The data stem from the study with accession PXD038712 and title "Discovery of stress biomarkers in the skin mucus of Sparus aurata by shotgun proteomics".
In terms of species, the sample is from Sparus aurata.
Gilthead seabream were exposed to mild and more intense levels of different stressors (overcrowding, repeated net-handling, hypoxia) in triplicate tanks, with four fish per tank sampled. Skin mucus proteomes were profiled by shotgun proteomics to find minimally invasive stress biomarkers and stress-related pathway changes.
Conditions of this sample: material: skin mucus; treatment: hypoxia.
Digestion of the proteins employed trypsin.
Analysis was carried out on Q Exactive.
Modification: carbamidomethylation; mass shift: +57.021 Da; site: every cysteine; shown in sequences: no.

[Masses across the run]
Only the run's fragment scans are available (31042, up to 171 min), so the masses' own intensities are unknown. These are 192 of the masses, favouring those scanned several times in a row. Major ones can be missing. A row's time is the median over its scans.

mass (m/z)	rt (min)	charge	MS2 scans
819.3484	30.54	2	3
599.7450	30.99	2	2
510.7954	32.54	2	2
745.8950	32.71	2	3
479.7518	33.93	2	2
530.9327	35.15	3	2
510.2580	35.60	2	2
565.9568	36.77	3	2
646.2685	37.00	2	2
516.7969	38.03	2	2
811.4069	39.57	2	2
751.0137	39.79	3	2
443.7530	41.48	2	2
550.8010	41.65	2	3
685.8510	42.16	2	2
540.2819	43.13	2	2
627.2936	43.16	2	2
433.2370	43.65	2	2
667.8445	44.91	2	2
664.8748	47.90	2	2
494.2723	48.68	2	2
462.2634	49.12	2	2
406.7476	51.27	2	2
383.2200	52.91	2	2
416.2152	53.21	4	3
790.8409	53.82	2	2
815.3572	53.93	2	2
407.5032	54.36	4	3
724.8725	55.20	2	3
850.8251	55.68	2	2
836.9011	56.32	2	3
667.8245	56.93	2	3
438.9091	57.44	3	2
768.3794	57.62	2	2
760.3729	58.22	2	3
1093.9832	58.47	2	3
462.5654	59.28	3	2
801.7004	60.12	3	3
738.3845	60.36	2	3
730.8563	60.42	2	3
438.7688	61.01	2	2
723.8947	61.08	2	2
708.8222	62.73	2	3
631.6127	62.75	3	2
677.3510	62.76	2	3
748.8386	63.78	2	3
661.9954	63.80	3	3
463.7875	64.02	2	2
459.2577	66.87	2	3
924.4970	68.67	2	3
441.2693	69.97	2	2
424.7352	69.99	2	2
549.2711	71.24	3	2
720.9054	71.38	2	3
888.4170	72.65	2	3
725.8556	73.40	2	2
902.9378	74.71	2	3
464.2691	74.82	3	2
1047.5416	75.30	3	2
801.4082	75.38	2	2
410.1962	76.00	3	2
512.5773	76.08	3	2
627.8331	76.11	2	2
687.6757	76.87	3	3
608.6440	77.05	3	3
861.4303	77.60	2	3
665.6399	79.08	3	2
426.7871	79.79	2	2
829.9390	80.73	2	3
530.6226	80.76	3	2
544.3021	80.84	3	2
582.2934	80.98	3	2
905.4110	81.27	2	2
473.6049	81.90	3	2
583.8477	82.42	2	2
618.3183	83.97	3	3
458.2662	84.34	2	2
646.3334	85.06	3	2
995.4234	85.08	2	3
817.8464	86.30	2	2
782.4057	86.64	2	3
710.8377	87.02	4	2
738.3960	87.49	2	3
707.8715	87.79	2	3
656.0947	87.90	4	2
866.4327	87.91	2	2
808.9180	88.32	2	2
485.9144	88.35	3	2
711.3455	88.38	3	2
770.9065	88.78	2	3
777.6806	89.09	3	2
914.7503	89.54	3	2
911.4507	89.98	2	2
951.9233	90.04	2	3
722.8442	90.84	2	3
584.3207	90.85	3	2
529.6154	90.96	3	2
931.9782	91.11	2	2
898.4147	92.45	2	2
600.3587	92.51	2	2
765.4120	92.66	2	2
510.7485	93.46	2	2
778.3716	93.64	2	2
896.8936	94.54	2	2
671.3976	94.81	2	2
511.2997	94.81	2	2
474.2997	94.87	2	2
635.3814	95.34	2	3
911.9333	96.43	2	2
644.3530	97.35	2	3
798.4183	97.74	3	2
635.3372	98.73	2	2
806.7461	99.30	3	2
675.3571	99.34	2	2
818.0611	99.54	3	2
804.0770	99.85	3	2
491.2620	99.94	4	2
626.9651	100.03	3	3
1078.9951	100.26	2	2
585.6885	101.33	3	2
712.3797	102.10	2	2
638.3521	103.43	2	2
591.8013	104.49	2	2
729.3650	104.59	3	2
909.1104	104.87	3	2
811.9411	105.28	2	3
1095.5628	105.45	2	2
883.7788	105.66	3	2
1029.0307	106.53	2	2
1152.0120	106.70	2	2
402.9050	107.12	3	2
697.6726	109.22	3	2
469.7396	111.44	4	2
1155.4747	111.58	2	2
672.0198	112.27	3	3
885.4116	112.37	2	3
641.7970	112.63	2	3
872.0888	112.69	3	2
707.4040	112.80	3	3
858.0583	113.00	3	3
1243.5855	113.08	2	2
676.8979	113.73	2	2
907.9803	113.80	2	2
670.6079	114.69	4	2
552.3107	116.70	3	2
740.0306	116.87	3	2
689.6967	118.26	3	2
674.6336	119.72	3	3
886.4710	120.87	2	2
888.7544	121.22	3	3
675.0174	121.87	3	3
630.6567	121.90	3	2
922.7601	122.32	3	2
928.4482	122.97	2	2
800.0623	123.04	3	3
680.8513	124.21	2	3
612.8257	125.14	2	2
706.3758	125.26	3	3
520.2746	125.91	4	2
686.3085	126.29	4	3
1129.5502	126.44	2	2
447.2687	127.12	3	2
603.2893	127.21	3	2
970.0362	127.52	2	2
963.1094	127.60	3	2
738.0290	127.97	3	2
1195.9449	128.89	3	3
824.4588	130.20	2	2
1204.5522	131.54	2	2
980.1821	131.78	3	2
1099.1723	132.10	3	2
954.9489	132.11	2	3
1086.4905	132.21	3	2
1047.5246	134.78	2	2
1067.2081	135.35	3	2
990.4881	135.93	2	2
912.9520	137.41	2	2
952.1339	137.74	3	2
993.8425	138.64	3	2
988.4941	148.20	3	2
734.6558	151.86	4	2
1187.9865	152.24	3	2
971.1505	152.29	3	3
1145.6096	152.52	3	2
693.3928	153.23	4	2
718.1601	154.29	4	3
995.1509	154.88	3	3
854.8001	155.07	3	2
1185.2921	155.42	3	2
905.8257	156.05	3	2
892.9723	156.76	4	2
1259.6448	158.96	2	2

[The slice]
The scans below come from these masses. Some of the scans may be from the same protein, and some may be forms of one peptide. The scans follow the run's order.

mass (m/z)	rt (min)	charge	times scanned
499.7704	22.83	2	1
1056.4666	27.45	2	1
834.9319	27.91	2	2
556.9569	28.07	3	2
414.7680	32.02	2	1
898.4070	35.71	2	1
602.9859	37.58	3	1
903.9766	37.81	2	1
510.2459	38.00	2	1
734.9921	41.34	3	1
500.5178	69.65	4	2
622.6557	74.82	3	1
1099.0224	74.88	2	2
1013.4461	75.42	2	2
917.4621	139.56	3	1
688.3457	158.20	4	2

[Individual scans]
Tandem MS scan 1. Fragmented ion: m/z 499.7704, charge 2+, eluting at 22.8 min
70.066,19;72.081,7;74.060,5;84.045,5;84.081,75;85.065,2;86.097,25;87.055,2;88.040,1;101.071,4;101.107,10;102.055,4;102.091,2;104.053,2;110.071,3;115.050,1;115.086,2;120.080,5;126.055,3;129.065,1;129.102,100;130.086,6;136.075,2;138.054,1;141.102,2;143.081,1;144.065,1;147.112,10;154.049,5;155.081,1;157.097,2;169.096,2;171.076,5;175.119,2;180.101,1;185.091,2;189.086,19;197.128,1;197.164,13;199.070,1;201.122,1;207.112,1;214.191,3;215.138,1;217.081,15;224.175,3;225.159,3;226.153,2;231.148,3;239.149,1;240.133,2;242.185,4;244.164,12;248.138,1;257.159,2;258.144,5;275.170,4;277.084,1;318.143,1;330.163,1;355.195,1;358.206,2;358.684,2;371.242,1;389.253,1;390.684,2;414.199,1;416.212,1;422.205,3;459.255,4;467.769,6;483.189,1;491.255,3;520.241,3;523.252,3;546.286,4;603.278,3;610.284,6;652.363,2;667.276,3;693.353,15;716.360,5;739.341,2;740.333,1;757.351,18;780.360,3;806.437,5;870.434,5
Potential peptides:
1) KIFSTM(+15.99)QK - 0.99
What each peak is: 74.060: imm T, 84.045: imm Q-NH3, 84.081: imm K-NH3, 86.097: imm L/I, 101.071: imm Q, 101.107: a1, 104.053: imm M, 120.080: imm F, 129.102: y1-H2O, 130.086: y1-NH3, 147.112: y1, 214.191: a2, 224.175: b2-H2O, 225.159: b2-NH3, 242.185: b2, 257.159: y2-H2O, 258.144: y2-NH3, 275.170: y2, 358.206: y3-CH4SO, 371.242: b3-H2O, 389.253: b3, 422.205: y3, 459.255: b4-NH3, 467.769: precursor-CH4SO^2, 483.189: internal-FSTM(+15.99), 491.255: precursor-NH3^2, 523.252: y4, 546.286: y5-CH4SO, 610.284: y5, 693.353: y6-CH4SO, 739.341: y6-H2O, 757.351: y6, 806.437: y7-CH4SO, 870.434: y7

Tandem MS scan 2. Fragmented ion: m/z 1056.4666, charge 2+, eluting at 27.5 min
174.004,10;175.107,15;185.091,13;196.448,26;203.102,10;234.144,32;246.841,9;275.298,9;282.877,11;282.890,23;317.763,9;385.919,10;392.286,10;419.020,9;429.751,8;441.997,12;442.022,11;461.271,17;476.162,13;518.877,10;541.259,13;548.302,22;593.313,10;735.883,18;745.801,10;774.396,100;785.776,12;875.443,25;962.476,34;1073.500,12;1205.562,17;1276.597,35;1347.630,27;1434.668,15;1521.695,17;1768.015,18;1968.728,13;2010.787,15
Potential peptides:
1) TTTGDDSSAADQSTPESNISK - 0.99
What each peak is: 175.107: a2, 185.091: b2-H2O, 203.102: b2, 234.144: y2, 461.271: y4, 541.259: internal-PESNI, 548.302: y5, 774.396: y7, 875.443: y8, 962.476: y9, 1073.500: y10-NH3, 1205.562: y11, 1276.597: y12, 1347.630: y13, 1434.668: y14, 1521.695: y15

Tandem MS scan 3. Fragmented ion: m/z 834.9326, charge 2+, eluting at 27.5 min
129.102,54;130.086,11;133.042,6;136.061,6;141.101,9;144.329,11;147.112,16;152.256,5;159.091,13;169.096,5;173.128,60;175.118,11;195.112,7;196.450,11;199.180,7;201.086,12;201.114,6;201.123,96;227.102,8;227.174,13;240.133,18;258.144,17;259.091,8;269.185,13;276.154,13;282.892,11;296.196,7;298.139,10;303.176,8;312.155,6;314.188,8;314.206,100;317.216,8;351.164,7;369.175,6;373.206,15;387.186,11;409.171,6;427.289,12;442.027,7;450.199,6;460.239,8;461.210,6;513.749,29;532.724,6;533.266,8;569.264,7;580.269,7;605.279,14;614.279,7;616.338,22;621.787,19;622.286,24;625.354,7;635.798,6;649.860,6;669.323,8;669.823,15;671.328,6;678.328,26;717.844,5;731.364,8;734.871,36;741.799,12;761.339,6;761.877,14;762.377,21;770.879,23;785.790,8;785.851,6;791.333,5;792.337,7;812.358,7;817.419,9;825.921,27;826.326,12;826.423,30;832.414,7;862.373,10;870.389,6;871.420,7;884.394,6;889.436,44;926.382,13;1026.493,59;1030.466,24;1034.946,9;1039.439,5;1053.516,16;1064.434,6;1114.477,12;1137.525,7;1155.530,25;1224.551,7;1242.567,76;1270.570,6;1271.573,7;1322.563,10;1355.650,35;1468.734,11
Potential peptides:
1) SIIISEHGTDRSPEK - 0.99
What each peak is: 129.102: y1-H2O, 130.086: y1-NH3, 147.112: y1, 173.128: a2, 199.180: internal-II-CO, 201.123: b2, 227.102: internal-PE, 227.174: internal-II, 258.144: y2-H2O, 276.154: y2, 296.196: b3-H2O, 314.206: b3, 373.206: y3, 427.289: b4, 460.239: y4, 513.749: y9^2, 569.264: y10-H2O^2, 616.338: y5, 621.787: y11^2, 622.286: y11^2+i, 625.354: b6-H2O, 669.323: y12-H2O^2, 678.328: y12^2, 731.364: y6, 734.871: y13^2, 761.877: b14^2, 762.377: b14^2+i, 825.921: precursor-H2O^2, 826.423: precursor-NH3^2, 832.414: y7, 871.420: y8-H2O, 889.436: y8, 1026.493: y9, 1053.516: b10, 1137.525: y10-H2O, 1155.530: y10, 1224.551: y11-H2O, 1242.567: y11, 1355.650: y12, 1468.734: y13

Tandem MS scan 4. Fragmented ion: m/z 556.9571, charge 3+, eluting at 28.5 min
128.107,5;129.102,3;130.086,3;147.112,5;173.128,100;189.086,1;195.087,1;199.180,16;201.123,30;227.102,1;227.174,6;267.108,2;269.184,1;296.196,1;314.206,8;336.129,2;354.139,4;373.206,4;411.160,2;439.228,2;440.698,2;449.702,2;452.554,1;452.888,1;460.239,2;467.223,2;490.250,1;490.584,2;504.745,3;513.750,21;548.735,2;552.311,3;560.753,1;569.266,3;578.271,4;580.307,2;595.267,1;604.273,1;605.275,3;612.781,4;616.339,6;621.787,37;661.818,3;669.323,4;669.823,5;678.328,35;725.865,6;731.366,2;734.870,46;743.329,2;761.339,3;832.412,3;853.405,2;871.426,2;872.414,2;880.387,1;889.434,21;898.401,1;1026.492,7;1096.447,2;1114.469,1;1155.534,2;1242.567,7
Same neutral mass as scan 3, at another charge. The peaks in common include that scan's y8, y9, y9^2, y10, y11, y11^2, y12^2 and y13^2.
Potential peptides:
1) SIIISEHGTDRSPEK - 0.99
What each peak is: 129.102: y1-H2O, 130.086: y1-NH3, 147.112: y1, 173.128: a2, 195.087: internal-HG, 199.180: internal-II-CO, 201.123: b2, 227.102: internal-PE, 227.174: internal-II, 267.108: internal-EH, 296.196: b3-H2O, 314.206: b3, 336.129: internal-SEH-H2O, 354.139: internal-SEH, 373.206: y3, 411.160: internal-SEHG, 452.554: y12^3, 452.888: y12^3+i, 460.239: y4, 467.223: internal-ISEH, 490.250: y13^3, 490.584: y13^3+i, 504.745: y9-H2O^2, 513.750: y9^2, 569.266: y10-H2O^2, 578.271: y10^2, 612.781: y11-H2O^2, 616.339: y5, 621.787: y11^2, 669.323: y12-H2O^2, 669.823: y12-H2O^2+i, 678.328: y12^2, 725.865: y13-H2O^2, 731.366: y6, 734.870: y13^2, 832.412: y7, 871.426: y8-H2O, 872.414: y8-NH3, 889.434: y8, 1026.492: y9, 1155.534: y10, 1242.567: y11

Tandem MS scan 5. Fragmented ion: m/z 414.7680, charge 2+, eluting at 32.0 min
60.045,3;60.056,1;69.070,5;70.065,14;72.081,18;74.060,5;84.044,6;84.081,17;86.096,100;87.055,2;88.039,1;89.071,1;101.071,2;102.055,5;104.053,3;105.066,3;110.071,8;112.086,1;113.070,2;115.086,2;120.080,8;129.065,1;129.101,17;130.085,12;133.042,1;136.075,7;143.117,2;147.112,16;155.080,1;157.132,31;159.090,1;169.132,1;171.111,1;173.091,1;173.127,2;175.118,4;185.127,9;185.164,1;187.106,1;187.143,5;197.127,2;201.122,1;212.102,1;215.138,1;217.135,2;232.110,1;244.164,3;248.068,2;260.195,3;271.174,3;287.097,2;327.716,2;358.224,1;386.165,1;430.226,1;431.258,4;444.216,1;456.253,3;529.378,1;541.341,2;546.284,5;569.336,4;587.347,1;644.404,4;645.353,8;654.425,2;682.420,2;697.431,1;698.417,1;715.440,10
Potential peptides:
1) IADRIIK - 0.99
What each peak is: 84.081: imm K-NH3, 86.096: imm L/I, 88.039: imm D, 112.086: imm R-NH3, 129.101: y1-H2O, 130.085: y1-NH3, 147.112: y1, 157.132: a2, 185.127: b2, 260.195: y2, 358.224: y6^2, 456.253: b4, 529.378: y4, 541.341: a5, 569.336: b5, 644.404: y5, 654.425: a6, 682.420: b6, 697.431: y6-H2O, 698.417: y6-NH3, 715.440: y6

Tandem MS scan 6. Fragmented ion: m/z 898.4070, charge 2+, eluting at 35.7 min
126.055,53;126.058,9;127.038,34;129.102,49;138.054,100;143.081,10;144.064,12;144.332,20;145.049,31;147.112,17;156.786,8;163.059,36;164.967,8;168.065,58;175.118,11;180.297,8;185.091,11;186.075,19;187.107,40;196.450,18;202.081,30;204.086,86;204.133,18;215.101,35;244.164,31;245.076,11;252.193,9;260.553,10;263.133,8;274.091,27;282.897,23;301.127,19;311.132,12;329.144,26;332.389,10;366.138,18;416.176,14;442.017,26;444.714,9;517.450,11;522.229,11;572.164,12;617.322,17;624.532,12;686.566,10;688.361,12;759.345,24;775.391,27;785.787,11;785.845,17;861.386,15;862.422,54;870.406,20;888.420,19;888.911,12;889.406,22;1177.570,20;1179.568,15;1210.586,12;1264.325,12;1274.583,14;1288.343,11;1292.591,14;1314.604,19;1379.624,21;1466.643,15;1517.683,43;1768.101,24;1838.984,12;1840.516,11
Potential peptides:
1) DVNSSDSDLSSAGTNTPK as its M+1 isotope - 0.99
What each peak is: 129.102: y1-H2O, 147.112: y1, 187.107: a2, 215.101: b2, 244.164: y2, 311.132: b3-H2O, 329.144: b3, 416.176: b4, 617.322: y6, 688.361: y7, 775.391: y8, 862.422: y9, 1177.570: y12, 1274.583: y13-H2O, 1292.591: y13, 1379.624: y14, 1466.643: y15

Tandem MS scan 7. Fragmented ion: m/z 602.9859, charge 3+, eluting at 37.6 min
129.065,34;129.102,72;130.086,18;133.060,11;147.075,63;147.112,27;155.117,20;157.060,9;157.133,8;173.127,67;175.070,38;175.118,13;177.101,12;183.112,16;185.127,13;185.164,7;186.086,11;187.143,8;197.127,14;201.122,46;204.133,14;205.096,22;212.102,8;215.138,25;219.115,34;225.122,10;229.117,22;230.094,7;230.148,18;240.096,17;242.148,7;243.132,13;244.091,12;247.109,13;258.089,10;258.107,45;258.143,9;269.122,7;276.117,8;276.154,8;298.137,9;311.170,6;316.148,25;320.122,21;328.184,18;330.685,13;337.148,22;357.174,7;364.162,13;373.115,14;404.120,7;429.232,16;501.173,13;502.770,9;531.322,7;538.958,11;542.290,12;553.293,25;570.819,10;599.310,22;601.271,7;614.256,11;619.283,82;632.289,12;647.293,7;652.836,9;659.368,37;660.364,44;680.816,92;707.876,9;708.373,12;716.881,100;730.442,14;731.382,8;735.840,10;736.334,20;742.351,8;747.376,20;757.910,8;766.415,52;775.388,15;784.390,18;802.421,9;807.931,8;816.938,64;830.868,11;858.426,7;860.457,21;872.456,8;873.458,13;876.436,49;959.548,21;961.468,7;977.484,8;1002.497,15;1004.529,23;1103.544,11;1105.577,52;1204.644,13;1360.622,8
Potential peptides:
1) SSTVDLVTKTDERVEK - 0.99
What each peak is: 129.102: y1-H2O, 130.086: y1-NH3, 147.075: a2, 147.112: y1, 157.060: b2-H2O, 175.070: b2, 258.107: b3-H2O, 258.143: y2-H2O, 276.117: b3, 276.154: y2, 298.137: internal-TVD-H2O, 316.148: internal-TVD, 328.184: internal-VDL, 330.685: y5^2, 357.174: b4-H2O, 429.232: internal-TVDL, 502.770: y8^2, 531.322: y4, 553.293: y9^2, 659.368: y11^2, 660.364: y5, 707.876: y12-H2O^2, 708.373: y12-NH3^2, 716.881: y12^2, 766.415: y13^2, 775.388: y6, 807.931: y14-H2O^2, 816.938: y14^2, 858.426: y7-H2O, 860.457: y15^2, 876.436: y7, 1004.529: y8, 1105.577: y9, 1204.644: y10
Probable co-eluting peptide: FGDQPCDQLKPSACGK (3+, m/z 603.27): 204.133: y2, 205.096: b2, 320.122: b3, 364.162: y3, 619.283: y6, 747.376: y7, 1103.544: y10, 1360.622: y12

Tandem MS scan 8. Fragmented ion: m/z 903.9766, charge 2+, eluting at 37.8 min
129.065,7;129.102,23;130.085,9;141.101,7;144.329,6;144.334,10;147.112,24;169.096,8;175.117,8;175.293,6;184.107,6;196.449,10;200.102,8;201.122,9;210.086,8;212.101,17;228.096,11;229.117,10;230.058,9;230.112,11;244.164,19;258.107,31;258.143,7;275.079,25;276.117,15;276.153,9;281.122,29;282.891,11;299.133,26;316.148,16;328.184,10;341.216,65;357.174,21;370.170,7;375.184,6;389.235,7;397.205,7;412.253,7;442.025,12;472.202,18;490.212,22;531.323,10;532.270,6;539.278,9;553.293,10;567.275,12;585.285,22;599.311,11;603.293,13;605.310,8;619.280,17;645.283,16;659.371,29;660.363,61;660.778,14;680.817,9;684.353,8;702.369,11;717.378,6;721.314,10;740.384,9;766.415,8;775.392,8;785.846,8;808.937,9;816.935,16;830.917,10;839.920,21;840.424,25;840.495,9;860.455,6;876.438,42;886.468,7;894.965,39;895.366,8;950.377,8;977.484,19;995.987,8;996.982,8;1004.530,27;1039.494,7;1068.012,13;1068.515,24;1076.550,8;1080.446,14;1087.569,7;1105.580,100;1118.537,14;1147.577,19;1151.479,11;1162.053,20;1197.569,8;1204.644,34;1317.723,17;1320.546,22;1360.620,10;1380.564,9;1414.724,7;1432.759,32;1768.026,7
The same neutral mass as scan 7, in a different charge state and at about the same time. The peaks in common include that scan's y8, y9, y9^2, y10, y11^2, y13^2, y14^2 and y15^2.
Potential peptides:
1) SSTVDLVTKTDERVEK - 0.99
What each peak is: 129.102: y1-H2O, 130.085: y1-NH3, 147.112: y1, 201.122: internal-TV, 229.117: internal-DL, 258.107: b3-H2O, 258.143: y2-H2O, 276.117: b3, 276.153: y2, 316.148: internal-TVD, 328.184: internal-VDL, 357.174: b4-H2O, 375.184: b4, 472.202: b5-H2O, 490.212: b5, 531.323: y4, 553.293: y9^2, 585.285: b6-H2O, 603.293: b6, 659.371: y11^2, 660.363: y5, 684.353: b7-H2O, 702.369: b7, 766.415: y13^2, 775.392: y6, 816.935: y14^2, 830.917: b15^2, 860.455: y15^2, 876.438: y7, 894.965: precursor-H2O^2, 1004.530: y8, 1087.569: y9-H2O, 1105.580: y9, 1147.577: b11, 1204.644: y10, 1317.723: y11, 1432.759: y12

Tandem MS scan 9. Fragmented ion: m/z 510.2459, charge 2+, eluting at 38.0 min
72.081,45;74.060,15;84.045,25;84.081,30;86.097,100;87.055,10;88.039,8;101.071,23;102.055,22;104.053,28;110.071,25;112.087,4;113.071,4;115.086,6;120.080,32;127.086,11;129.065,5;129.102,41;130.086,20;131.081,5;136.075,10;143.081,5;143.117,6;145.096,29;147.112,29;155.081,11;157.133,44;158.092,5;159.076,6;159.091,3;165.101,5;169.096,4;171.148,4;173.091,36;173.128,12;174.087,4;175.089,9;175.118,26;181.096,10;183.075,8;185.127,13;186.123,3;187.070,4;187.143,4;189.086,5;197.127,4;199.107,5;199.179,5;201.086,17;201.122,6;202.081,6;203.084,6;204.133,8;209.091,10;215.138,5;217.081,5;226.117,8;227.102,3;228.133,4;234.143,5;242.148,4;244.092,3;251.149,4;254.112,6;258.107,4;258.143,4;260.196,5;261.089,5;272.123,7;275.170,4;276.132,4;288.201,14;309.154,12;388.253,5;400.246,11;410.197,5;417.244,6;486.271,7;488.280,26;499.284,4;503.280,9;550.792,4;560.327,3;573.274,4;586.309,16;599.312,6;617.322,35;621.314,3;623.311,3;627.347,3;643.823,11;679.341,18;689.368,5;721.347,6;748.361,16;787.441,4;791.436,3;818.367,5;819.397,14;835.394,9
Potential peptides:
1) EAAMEAELR - 0.99
What each peak is: 84.045: imm E-H2O, 86.097: imm L/I, 102.055: a1, 104.053: imm M, 112.087: imm R-NH3, 158.092: y1-NH3, 173.091: a2, 175.118: y1, 183.075: b2-H2O, 201.086: b2, 254.112: b3-H2O, 272.123: b3, 288.201: y2, 417.244: y3, 488.280: y4, 599.312: y5-H2O, 617.322: y5, 748.361: y6, 819.397: y7

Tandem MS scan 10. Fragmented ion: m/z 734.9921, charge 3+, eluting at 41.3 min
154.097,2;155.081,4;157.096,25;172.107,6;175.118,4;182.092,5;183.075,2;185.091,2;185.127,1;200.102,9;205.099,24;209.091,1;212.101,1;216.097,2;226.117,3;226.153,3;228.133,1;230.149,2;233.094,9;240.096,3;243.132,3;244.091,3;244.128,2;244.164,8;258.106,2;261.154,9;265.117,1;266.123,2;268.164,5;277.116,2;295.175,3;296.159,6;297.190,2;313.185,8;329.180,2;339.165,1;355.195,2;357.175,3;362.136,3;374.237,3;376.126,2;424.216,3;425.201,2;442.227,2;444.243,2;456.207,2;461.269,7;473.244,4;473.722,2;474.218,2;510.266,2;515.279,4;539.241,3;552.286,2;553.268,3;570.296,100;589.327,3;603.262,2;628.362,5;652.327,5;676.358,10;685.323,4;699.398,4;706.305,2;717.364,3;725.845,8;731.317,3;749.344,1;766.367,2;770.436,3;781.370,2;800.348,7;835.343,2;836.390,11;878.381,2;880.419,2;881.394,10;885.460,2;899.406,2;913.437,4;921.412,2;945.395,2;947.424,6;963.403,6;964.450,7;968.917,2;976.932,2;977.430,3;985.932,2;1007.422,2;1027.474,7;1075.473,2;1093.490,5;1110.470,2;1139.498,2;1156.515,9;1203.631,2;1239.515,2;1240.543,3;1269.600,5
Potential peptides:
1) TMETKDEQFEQCSQSLNK - 0.99
What each peak is: 205.099: a2, 233.094: b2, 244.128: y2-NH3, 261.154: y2, 329.180: internal-QSL, 362.136: b3, 374.237: y3, 376.126: internal-QCS, 444.243: y4-NH3, 461.269: y4, 473.722: y8-H2O^2, 474.218: y8-NH3^2, 589.327: y5, 676.358: y6, 706.305: b6, 835.343: b7, 836.390: y7, 921.412: y15^2, 945.395: b8-H2O, 947.424: y8-NH3, 963.403: b8, 964.450: y8, 976.932: y16-H2O^2, 977.430: y16-NH3^2, 985.932: y16^2, 1075.473: y9-H2O, 1093.490: y9, 1110.470: b9, 1239.515: b10, 1240.543: y10

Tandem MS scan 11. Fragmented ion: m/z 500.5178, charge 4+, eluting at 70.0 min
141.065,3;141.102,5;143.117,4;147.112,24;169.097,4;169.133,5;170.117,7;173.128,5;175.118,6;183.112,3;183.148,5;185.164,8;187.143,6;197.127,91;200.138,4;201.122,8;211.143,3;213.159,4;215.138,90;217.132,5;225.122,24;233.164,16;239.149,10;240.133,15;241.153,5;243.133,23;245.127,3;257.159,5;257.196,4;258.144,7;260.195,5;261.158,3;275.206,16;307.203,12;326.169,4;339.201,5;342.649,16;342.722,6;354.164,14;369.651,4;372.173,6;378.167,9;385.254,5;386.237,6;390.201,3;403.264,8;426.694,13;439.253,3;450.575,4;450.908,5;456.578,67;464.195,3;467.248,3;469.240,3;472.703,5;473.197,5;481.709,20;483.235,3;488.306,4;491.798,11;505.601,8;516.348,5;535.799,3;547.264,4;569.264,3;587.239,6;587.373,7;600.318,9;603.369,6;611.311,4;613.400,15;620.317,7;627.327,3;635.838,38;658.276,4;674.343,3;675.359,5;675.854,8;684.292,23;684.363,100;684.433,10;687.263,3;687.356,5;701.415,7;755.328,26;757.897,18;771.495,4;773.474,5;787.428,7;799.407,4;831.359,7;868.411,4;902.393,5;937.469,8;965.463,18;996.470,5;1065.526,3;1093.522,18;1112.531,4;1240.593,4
Potential peptides:
1) EIEIFPAERDDAPIQKK - 0.99
What each peak is: 141.102: internal-PA-CO, 147.112: y1, 169.097: internal-PA, 183.148: internal-PI-CO, 211.143: internal-PI, 215.138: a2, 217.132: internal-FP-CO, 225.122: b2-H2O, 233.164: internal-IF-CO, 243.133: b2, 245.127: internal-FP, 257.159: internal-QK, 257.196: y2-H2O, 261.158: internal-IF, 275.206: y2, 307.203: y5^2, 339.201: internal-PIQ, 342.722: y6^2, 354.164: b3-H2O, 372.173: b3, 385.254: y3-H2O, 386.237: y3-NH3, 390.201: internal-EIF, 403.264: y3, 456.578: y12^3, 467.248: b4-H2O, 505.601: y13^3, 516.348: y4, 535.799: y9^2, 569.264: internal-PAERD, 600.318: y10^2, 613.400: y5, 627.327: y11-NH3^2, 635.838: y11^2, 675.359: y12-H2O^2, 675.854: y12-NH3^2, 684.292: internal-PAERDD, 684.363: y12^2, 684.433: y6, 757.897: y13^2

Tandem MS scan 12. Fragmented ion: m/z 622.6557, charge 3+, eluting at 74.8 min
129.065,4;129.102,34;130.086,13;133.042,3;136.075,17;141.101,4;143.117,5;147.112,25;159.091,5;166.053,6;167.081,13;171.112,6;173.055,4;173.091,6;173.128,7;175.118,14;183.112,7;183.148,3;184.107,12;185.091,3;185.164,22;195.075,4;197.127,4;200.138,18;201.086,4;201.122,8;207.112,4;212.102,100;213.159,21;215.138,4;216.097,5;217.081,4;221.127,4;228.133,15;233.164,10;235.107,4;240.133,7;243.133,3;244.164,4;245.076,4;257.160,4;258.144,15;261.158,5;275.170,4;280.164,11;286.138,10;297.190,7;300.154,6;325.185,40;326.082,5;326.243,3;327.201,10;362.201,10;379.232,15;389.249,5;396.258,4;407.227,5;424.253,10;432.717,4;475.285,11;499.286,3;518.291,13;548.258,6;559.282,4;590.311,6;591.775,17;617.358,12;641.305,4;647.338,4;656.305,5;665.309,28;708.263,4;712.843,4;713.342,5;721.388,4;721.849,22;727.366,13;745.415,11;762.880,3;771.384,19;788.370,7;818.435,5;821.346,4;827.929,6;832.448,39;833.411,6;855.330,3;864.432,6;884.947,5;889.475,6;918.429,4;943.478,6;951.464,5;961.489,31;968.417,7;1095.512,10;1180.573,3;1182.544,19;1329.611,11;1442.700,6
Potential peptides:
1) PNIVLFSGSSHHDLSQK - 0.99
What each peak is: 129.102: y1-H2O, 130.086: y1-NH3, 147.112: y1, 173.091: y3-NH3^2, 173.128: internal-LS-CO, 183.112: internal-LS-H2O, 184.107: a2, 185.164: internal-IV-CO, 195.075: b2-NH3, 200.138: internal-NI-CO, 201.122: internal-LS, 207.112: internal-FS-CO, 212.102: b2, 213.159: internal-IV, 216.097: internal-SQ, 228.133: internal-NI, 233.164: internal-LF-CO, 235.107: internal-FS, 257.160: y2-H2O, 258.144: y2-NH3, 261.158: internal-LF, 275.170: y2, 297.190: a3, 325.185: b3, 326.243: internal-IVL, 327.201: internal-NIV, 362.201: y3, 396.258: a4, 407.227: b4-NH3, 424.253: b4, 432.717: y7^2, 475.285: y4, 548.258: y10^2, 590.311: y5, 591.775: y11^2, 656.305: y12-H2O^2, 665.309: y12^2, 712.843: y13-H2O^2, 713.342: y13-NH3^2, 721.849: y13^2, 727.366: y6, 771.384: y14^2, 827.929: y15^2, 864.432: y7, 884.947: y16^2, 951.464: y8, 1095.512: y10, 1182.544: y11, 1329.611: y12, 1442.700: y13

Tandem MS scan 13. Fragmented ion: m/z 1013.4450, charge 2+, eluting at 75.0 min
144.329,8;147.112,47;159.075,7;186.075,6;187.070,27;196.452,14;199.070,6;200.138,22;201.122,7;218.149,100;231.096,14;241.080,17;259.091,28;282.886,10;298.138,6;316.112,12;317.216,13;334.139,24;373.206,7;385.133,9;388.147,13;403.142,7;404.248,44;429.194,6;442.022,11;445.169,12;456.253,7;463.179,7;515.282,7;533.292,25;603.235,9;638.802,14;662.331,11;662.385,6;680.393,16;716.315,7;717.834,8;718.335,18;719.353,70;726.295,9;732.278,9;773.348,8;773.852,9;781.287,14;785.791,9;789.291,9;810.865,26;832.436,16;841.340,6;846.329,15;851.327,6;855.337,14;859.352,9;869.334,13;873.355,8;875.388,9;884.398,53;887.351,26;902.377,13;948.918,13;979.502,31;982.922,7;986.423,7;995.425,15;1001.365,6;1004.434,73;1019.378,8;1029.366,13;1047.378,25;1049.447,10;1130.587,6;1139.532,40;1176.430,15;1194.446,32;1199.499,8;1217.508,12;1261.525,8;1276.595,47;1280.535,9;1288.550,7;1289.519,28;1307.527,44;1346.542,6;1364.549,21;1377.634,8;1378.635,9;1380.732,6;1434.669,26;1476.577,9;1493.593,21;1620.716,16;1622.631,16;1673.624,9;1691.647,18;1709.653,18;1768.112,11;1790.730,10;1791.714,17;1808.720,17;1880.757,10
Potential peptides:
1) EEFGEGTHCFIGEESVAK - 0.99
What each peak is: 147.112: y1, 159.075: internal-GT, 187.070: internal-GE, 200.138: y2-H2O, 201.122: y2-NH3, 218.149: y2, 231.096: a2, 241.080: b2-H2O, 259.091: b2, 316.112: internal-GEE, 317.216: y3, 334.139: internal-EFG, 388.147: b3-H2O, 403.142: internal-GEES, 404.248: y4, 429.194: internal-IGEE, 445.169: b4-H2O, 463.179: b4, 515.282: y5-H2O, 533.292: y5, 638.802: y11^2, 662.331: y6, 717.834: y13^2, 719.353: y7, 732.278: b7-H2O, 773.348: y14-H2O^2, 773.852: y14-H2O^2+i, 810.865: y15^2, 832.436: y8, 846.329: b15-H2O^2, 855.337: b15^2, 859.352: a8, 869.334: b8-H2O, 875.388: y16-H2O^2, 884.398: y16^2, 887.351: b8, 948.918: y17^2, 979.502: y9, 1004.434: precursor-H2O^2, 1019.378: a9, 1029.366: b9-H2O, 1047.378: b9, 1139.532: y10, 1176.430: b10-H2O, 1194.446: b10, 1276.595: y11, 1289.519: b11-H2O, 1307.527: b11, 1346.542: b12-H2O, 1364.549: b12, 1377.634: y12, 1378.635: y12+i, 1434.669: y13, 1493.593: b13, 1620.716: y15, 1622.631: b14, 1691.647: b15-H2O, 1709.653: b15, 1790.730: b16-H2O, 1808.720: b16

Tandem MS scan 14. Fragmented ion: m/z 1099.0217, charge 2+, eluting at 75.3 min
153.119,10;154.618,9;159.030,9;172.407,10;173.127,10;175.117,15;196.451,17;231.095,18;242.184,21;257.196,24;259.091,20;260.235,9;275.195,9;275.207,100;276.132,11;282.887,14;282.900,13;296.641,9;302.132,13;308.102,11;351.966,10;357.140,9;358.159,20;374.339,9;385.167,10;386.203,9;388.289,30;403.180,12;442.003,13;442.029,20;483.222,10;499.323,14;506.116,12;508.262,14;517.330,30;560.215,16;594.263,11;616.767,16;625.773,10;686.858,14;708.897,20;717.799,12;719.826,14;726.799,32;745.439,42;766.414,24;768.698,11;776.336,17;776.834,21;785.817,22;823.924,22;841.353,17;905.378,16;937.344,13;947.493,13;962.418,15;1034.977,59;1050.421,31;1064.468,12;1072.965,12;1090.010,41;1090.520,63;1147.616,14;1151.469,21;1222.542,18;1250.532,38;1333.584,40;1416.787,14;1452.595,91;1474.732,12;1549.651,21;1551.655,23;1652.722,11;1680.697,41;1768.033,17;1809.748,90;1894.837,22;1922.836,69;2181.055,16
Potential peptides:
1) GAFCDDDRITVSDVEEIKK - 0.99
What each peak is: 231.095: internal-EE-CO, 242.184: internal-IK, 257.196: y2-H2O, 259.091: internal-EE, 275.207: y2, 276.132: b3, 302.132: internal-VSD, 308.102: internal-FC, 358.159: internal-VEE, 388.289: y3, 403.180: internal-TVSD, 499.323: y4-H2O, 506.116: internal-CDDD, 517.330: y4, 616.767: b11-H2O^2, 625.773: b11^2, 708.897: y12^2, 717.799: b13-H2O^2, 726.799: b13^2, 745.439: y6, 766.414: y13^2, 776.336: b14^2, 776.834: b14^2+i, 823.924: y14^2, 905.378: b16^2, 937.344: b8, 947.493: y8, 1034.977: y17^2, 1050.421: b9, 1090.010: precursor-H2O^2, 1090.520: precursor-NH3^2, 1147.616: y10, 1151.469: b10, 1222.542: a11, 1250.532: b11, 1416.787: y12, 1452.595: b13, 1551.655: b14, 1680.697: b15, 1809.748: b16, 1894.837: a17, 1922.836: b17

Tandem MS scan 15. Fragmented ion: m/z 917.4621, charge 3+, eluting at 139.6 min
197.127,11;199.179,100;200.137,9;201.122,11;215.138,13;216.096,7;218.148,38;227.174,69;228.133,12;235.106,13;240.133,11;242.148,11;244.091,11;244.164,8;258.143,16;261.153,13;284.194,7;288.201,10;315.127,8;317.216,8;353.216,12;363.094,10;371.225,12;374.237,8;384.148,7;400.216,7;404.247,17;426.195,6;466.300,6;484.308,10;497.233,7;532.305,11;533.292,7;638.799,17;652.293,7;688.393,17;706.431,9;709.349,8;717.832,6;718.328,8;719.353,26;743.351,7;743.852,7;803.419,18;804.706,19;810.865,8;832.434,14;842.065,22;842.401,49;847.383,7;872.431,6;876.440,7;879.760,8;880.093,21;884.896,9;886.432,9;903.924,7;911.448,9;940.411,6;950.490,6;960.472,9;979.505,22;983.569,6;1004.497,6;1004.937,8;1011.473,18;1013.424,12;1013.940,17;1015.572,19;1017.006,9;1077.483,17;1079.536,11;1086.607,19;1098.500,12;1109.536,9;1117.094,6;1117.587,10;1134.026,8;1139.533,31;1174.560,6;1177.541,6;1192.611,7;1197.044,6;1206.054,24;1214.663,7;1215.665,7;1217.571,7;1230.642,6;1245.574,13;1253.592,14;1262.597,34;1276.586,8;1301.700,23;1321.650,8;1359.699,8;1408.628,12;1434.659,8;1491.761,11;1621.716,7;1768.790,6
Compared with scan 13, the neutral mass is about 724.49 Da heavier. The peaks in common include that scan's y8, y9, y10, y11, y11^2, y13, y13^2 and y15^2. Shifted by that mass, divided by the ion's charge: scan 13's b2 to 983.569 (b9 here), b15^2 to 1217.571 (b22^2 here).
Potential peptides:
1) IIIGSLKEEFGEGTHCFIGEESVAK - 0.99
What each peak is: 199.179: a2, 200.137: y2-H2O, 201.122: y2-NH3, 218.148: y2, 227.174: b2, 244.091: internal-GEG, 258.143: y5-H2O^2, 284.194: internal-IIG, 317.216: y3, 353.216: internal-LKE-H2O, 371.225: internal-LKE, 404.247: y4, 466.300: b5-H2O, 484.308: b5, 533.292: y5, 638.799: y11^2, 717.832: y13^2, 718.328: y13^2+i, 719.353: y7, 810.865: y15^2, 832.434: y8, 842.065: y23^3, 842.401: y23^3+i, 879.760: y24^3, 880.093: y24^3+i, 886.432: b16^2, 911.448: precursor-H2O^3, 940.411: y17-NH3^2, 979.505: y9, 983.569: b9, 1077.483: y19^2, 1109.536: b20^2, 1134.026: y20^2, 1139.533: y10, 1177.541: y21^2, 1197.044: y22-H2O^2, 1206.054: y22^2, 1217.571: b22^2, 1253.592: y23-H2O^2, 1262.597: y23^2, 1276.586: y11, 1434.659: y13

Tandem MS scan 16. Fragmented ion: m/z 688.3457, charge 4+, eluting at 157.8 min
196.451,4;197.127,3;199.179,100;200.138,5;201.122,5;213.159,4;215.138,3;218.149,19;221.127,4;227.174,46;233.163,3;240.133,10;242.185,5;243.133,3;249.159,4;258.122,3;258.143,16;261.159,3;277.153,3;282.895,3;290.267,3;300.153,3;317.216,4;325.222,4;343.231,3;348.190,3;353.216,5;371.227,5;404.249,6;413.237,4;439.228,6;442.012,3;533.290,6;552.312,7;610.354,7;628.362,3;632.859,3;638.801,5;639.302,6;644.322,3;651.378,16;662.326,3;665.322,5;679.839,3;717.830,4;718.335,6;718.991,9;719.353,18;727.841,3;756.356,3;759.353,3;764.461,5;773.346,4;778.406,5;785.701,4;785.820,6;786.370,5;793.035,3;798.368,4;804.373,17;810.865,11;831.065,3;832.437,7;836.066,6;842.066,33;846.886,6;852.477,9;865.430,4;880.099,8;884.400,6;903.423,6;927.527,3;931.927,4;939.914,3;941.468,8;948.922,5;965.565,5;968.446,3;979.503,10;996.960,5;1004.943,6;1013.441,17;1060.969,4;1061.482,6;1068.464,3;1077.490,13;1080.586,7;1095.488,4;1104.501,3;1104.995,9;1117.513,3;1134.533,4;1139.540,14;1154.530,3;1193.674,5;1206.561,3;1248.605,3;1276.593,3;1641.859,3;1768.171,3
The same neutral mass as scan 15, in a different charge state, but 18 min later. Recurring here: that scan's y9, y10, y11, y11^2, y13^2, y15^2, y19^2 and y23^3.
Potential peptides:
1) IIIGSLKEEFGEGTHCFIGEESVAK - 0.99
What each peak is: 199.179: a2, 200.138: y2-H2O, 201.122: y2-NH3, 218.149: y2, 227.174: b2, 233.163: internal-FI-CO, 242.185: internal-LK, 258.143: y5-H2O^2, 261.159: internal-FI, 300.153: internal-IGE, 317.216: y3, 353.216: internal-LKE-H2O, 371.227: internal-LKE, 404.249: y4, 533.290: y5, 638.801: y11^2, 639.302: y11^2+i, 644.322: y6-H2O, 662.326: y6, 717.830: y13^2, 718.335: y13^2+i, 719.353: y7, 756.356: y20^3, 773.346: y14-H2O^2, 804.373: y22^3, 810.865: y15^2, 832.437: y8, 842.066: y23^3, 884.400: y16^2, 939.914: y17-H2O^2, 948.922: y17^2, 965.565: b9-H2O, 979.503: y9, 1013.441: y18^2, 1077.490: y19^2, 1139.540: y10, 1276.593: y11

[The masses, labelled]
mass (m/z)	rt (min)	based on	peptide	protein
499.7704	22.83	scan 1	KIFSTM(+15.99)QK	Inositol-1-monophosphatase (A0A671WGG2)
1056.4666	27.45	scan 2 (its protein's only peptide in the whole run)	TTTGDDSSAADQSTPESNISK	RREB1 (rests on one peptide)
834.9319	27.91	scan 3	SIIISEHGTDRSPEK	Inositol-1-monophosphatase (A0A671WGG2)
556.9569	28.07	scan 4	SIIISEHGTDRSPEK	Inositol-1-monophosphatase (A0A671WGG2)
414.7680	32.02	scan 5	IADRIIK	Inositol-1-monophosphatase (A0A671WGG2)
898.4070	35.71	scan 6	DVNSSDSDLSSAGTNTPK as its M+1 isotope	bin2b
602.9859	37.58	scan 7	SSTVDLVTKTDERVEK	Inositol-1-monophosphatase (A0A671WGG2)
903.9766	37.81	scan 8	SSTVDLVTKTDERVEK	Inositol-1-monophosphatase (A0A671WGG2)
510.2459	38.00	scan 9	EAAMEAELR	TCERG1
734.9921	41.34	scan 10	TMETKDEQFEQCSQSLNK	bin2b
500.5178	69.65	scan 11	EIEIFPAERDDAPIQKK	Inositol-1-monophosphatase (A0A671WGG2)
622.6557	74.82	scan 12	PNIVLFSGSSHHDLSQK	ribose-phosphate diphosphokinase (A0A671XCG2)
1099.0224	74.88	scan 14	GAFCDDDRITVSDVEEIKK	Inositol-1-monophosphatase (A0A671WGG2)
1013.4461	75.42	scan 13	EEFGEGTHCFIGEESVAK	Inositol-1-monophosphatase (A0A671WGG2)
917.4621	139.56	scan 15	IIIGSLKEEFGEGTHCFIGEESVAK	Inositol-1-monophosphatase (A0A671WGG2)
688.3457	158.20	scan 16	IIIGSLKEEFGEGTHCFIGEESVAK	Inositol-1-monophosphatase (A0A671WGG2)

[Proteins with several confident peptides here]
- Scans 1, 3, 4, 5, 7, 8, 11, 13, 14, 15 and 16: 8 peptides of Inositol-1-monophosphatase (LOC115570187, A0A671WGG2). These scans cover residues 38-78, 141-174, 177-184 and 261-284 of its 284 residues.
- Scans 6 and 10: 2 peptides of Bridging integrator 2b (bin2b, A0A671V3D0). These scans cover residues 39-56 and 326-343 of its 568 residues.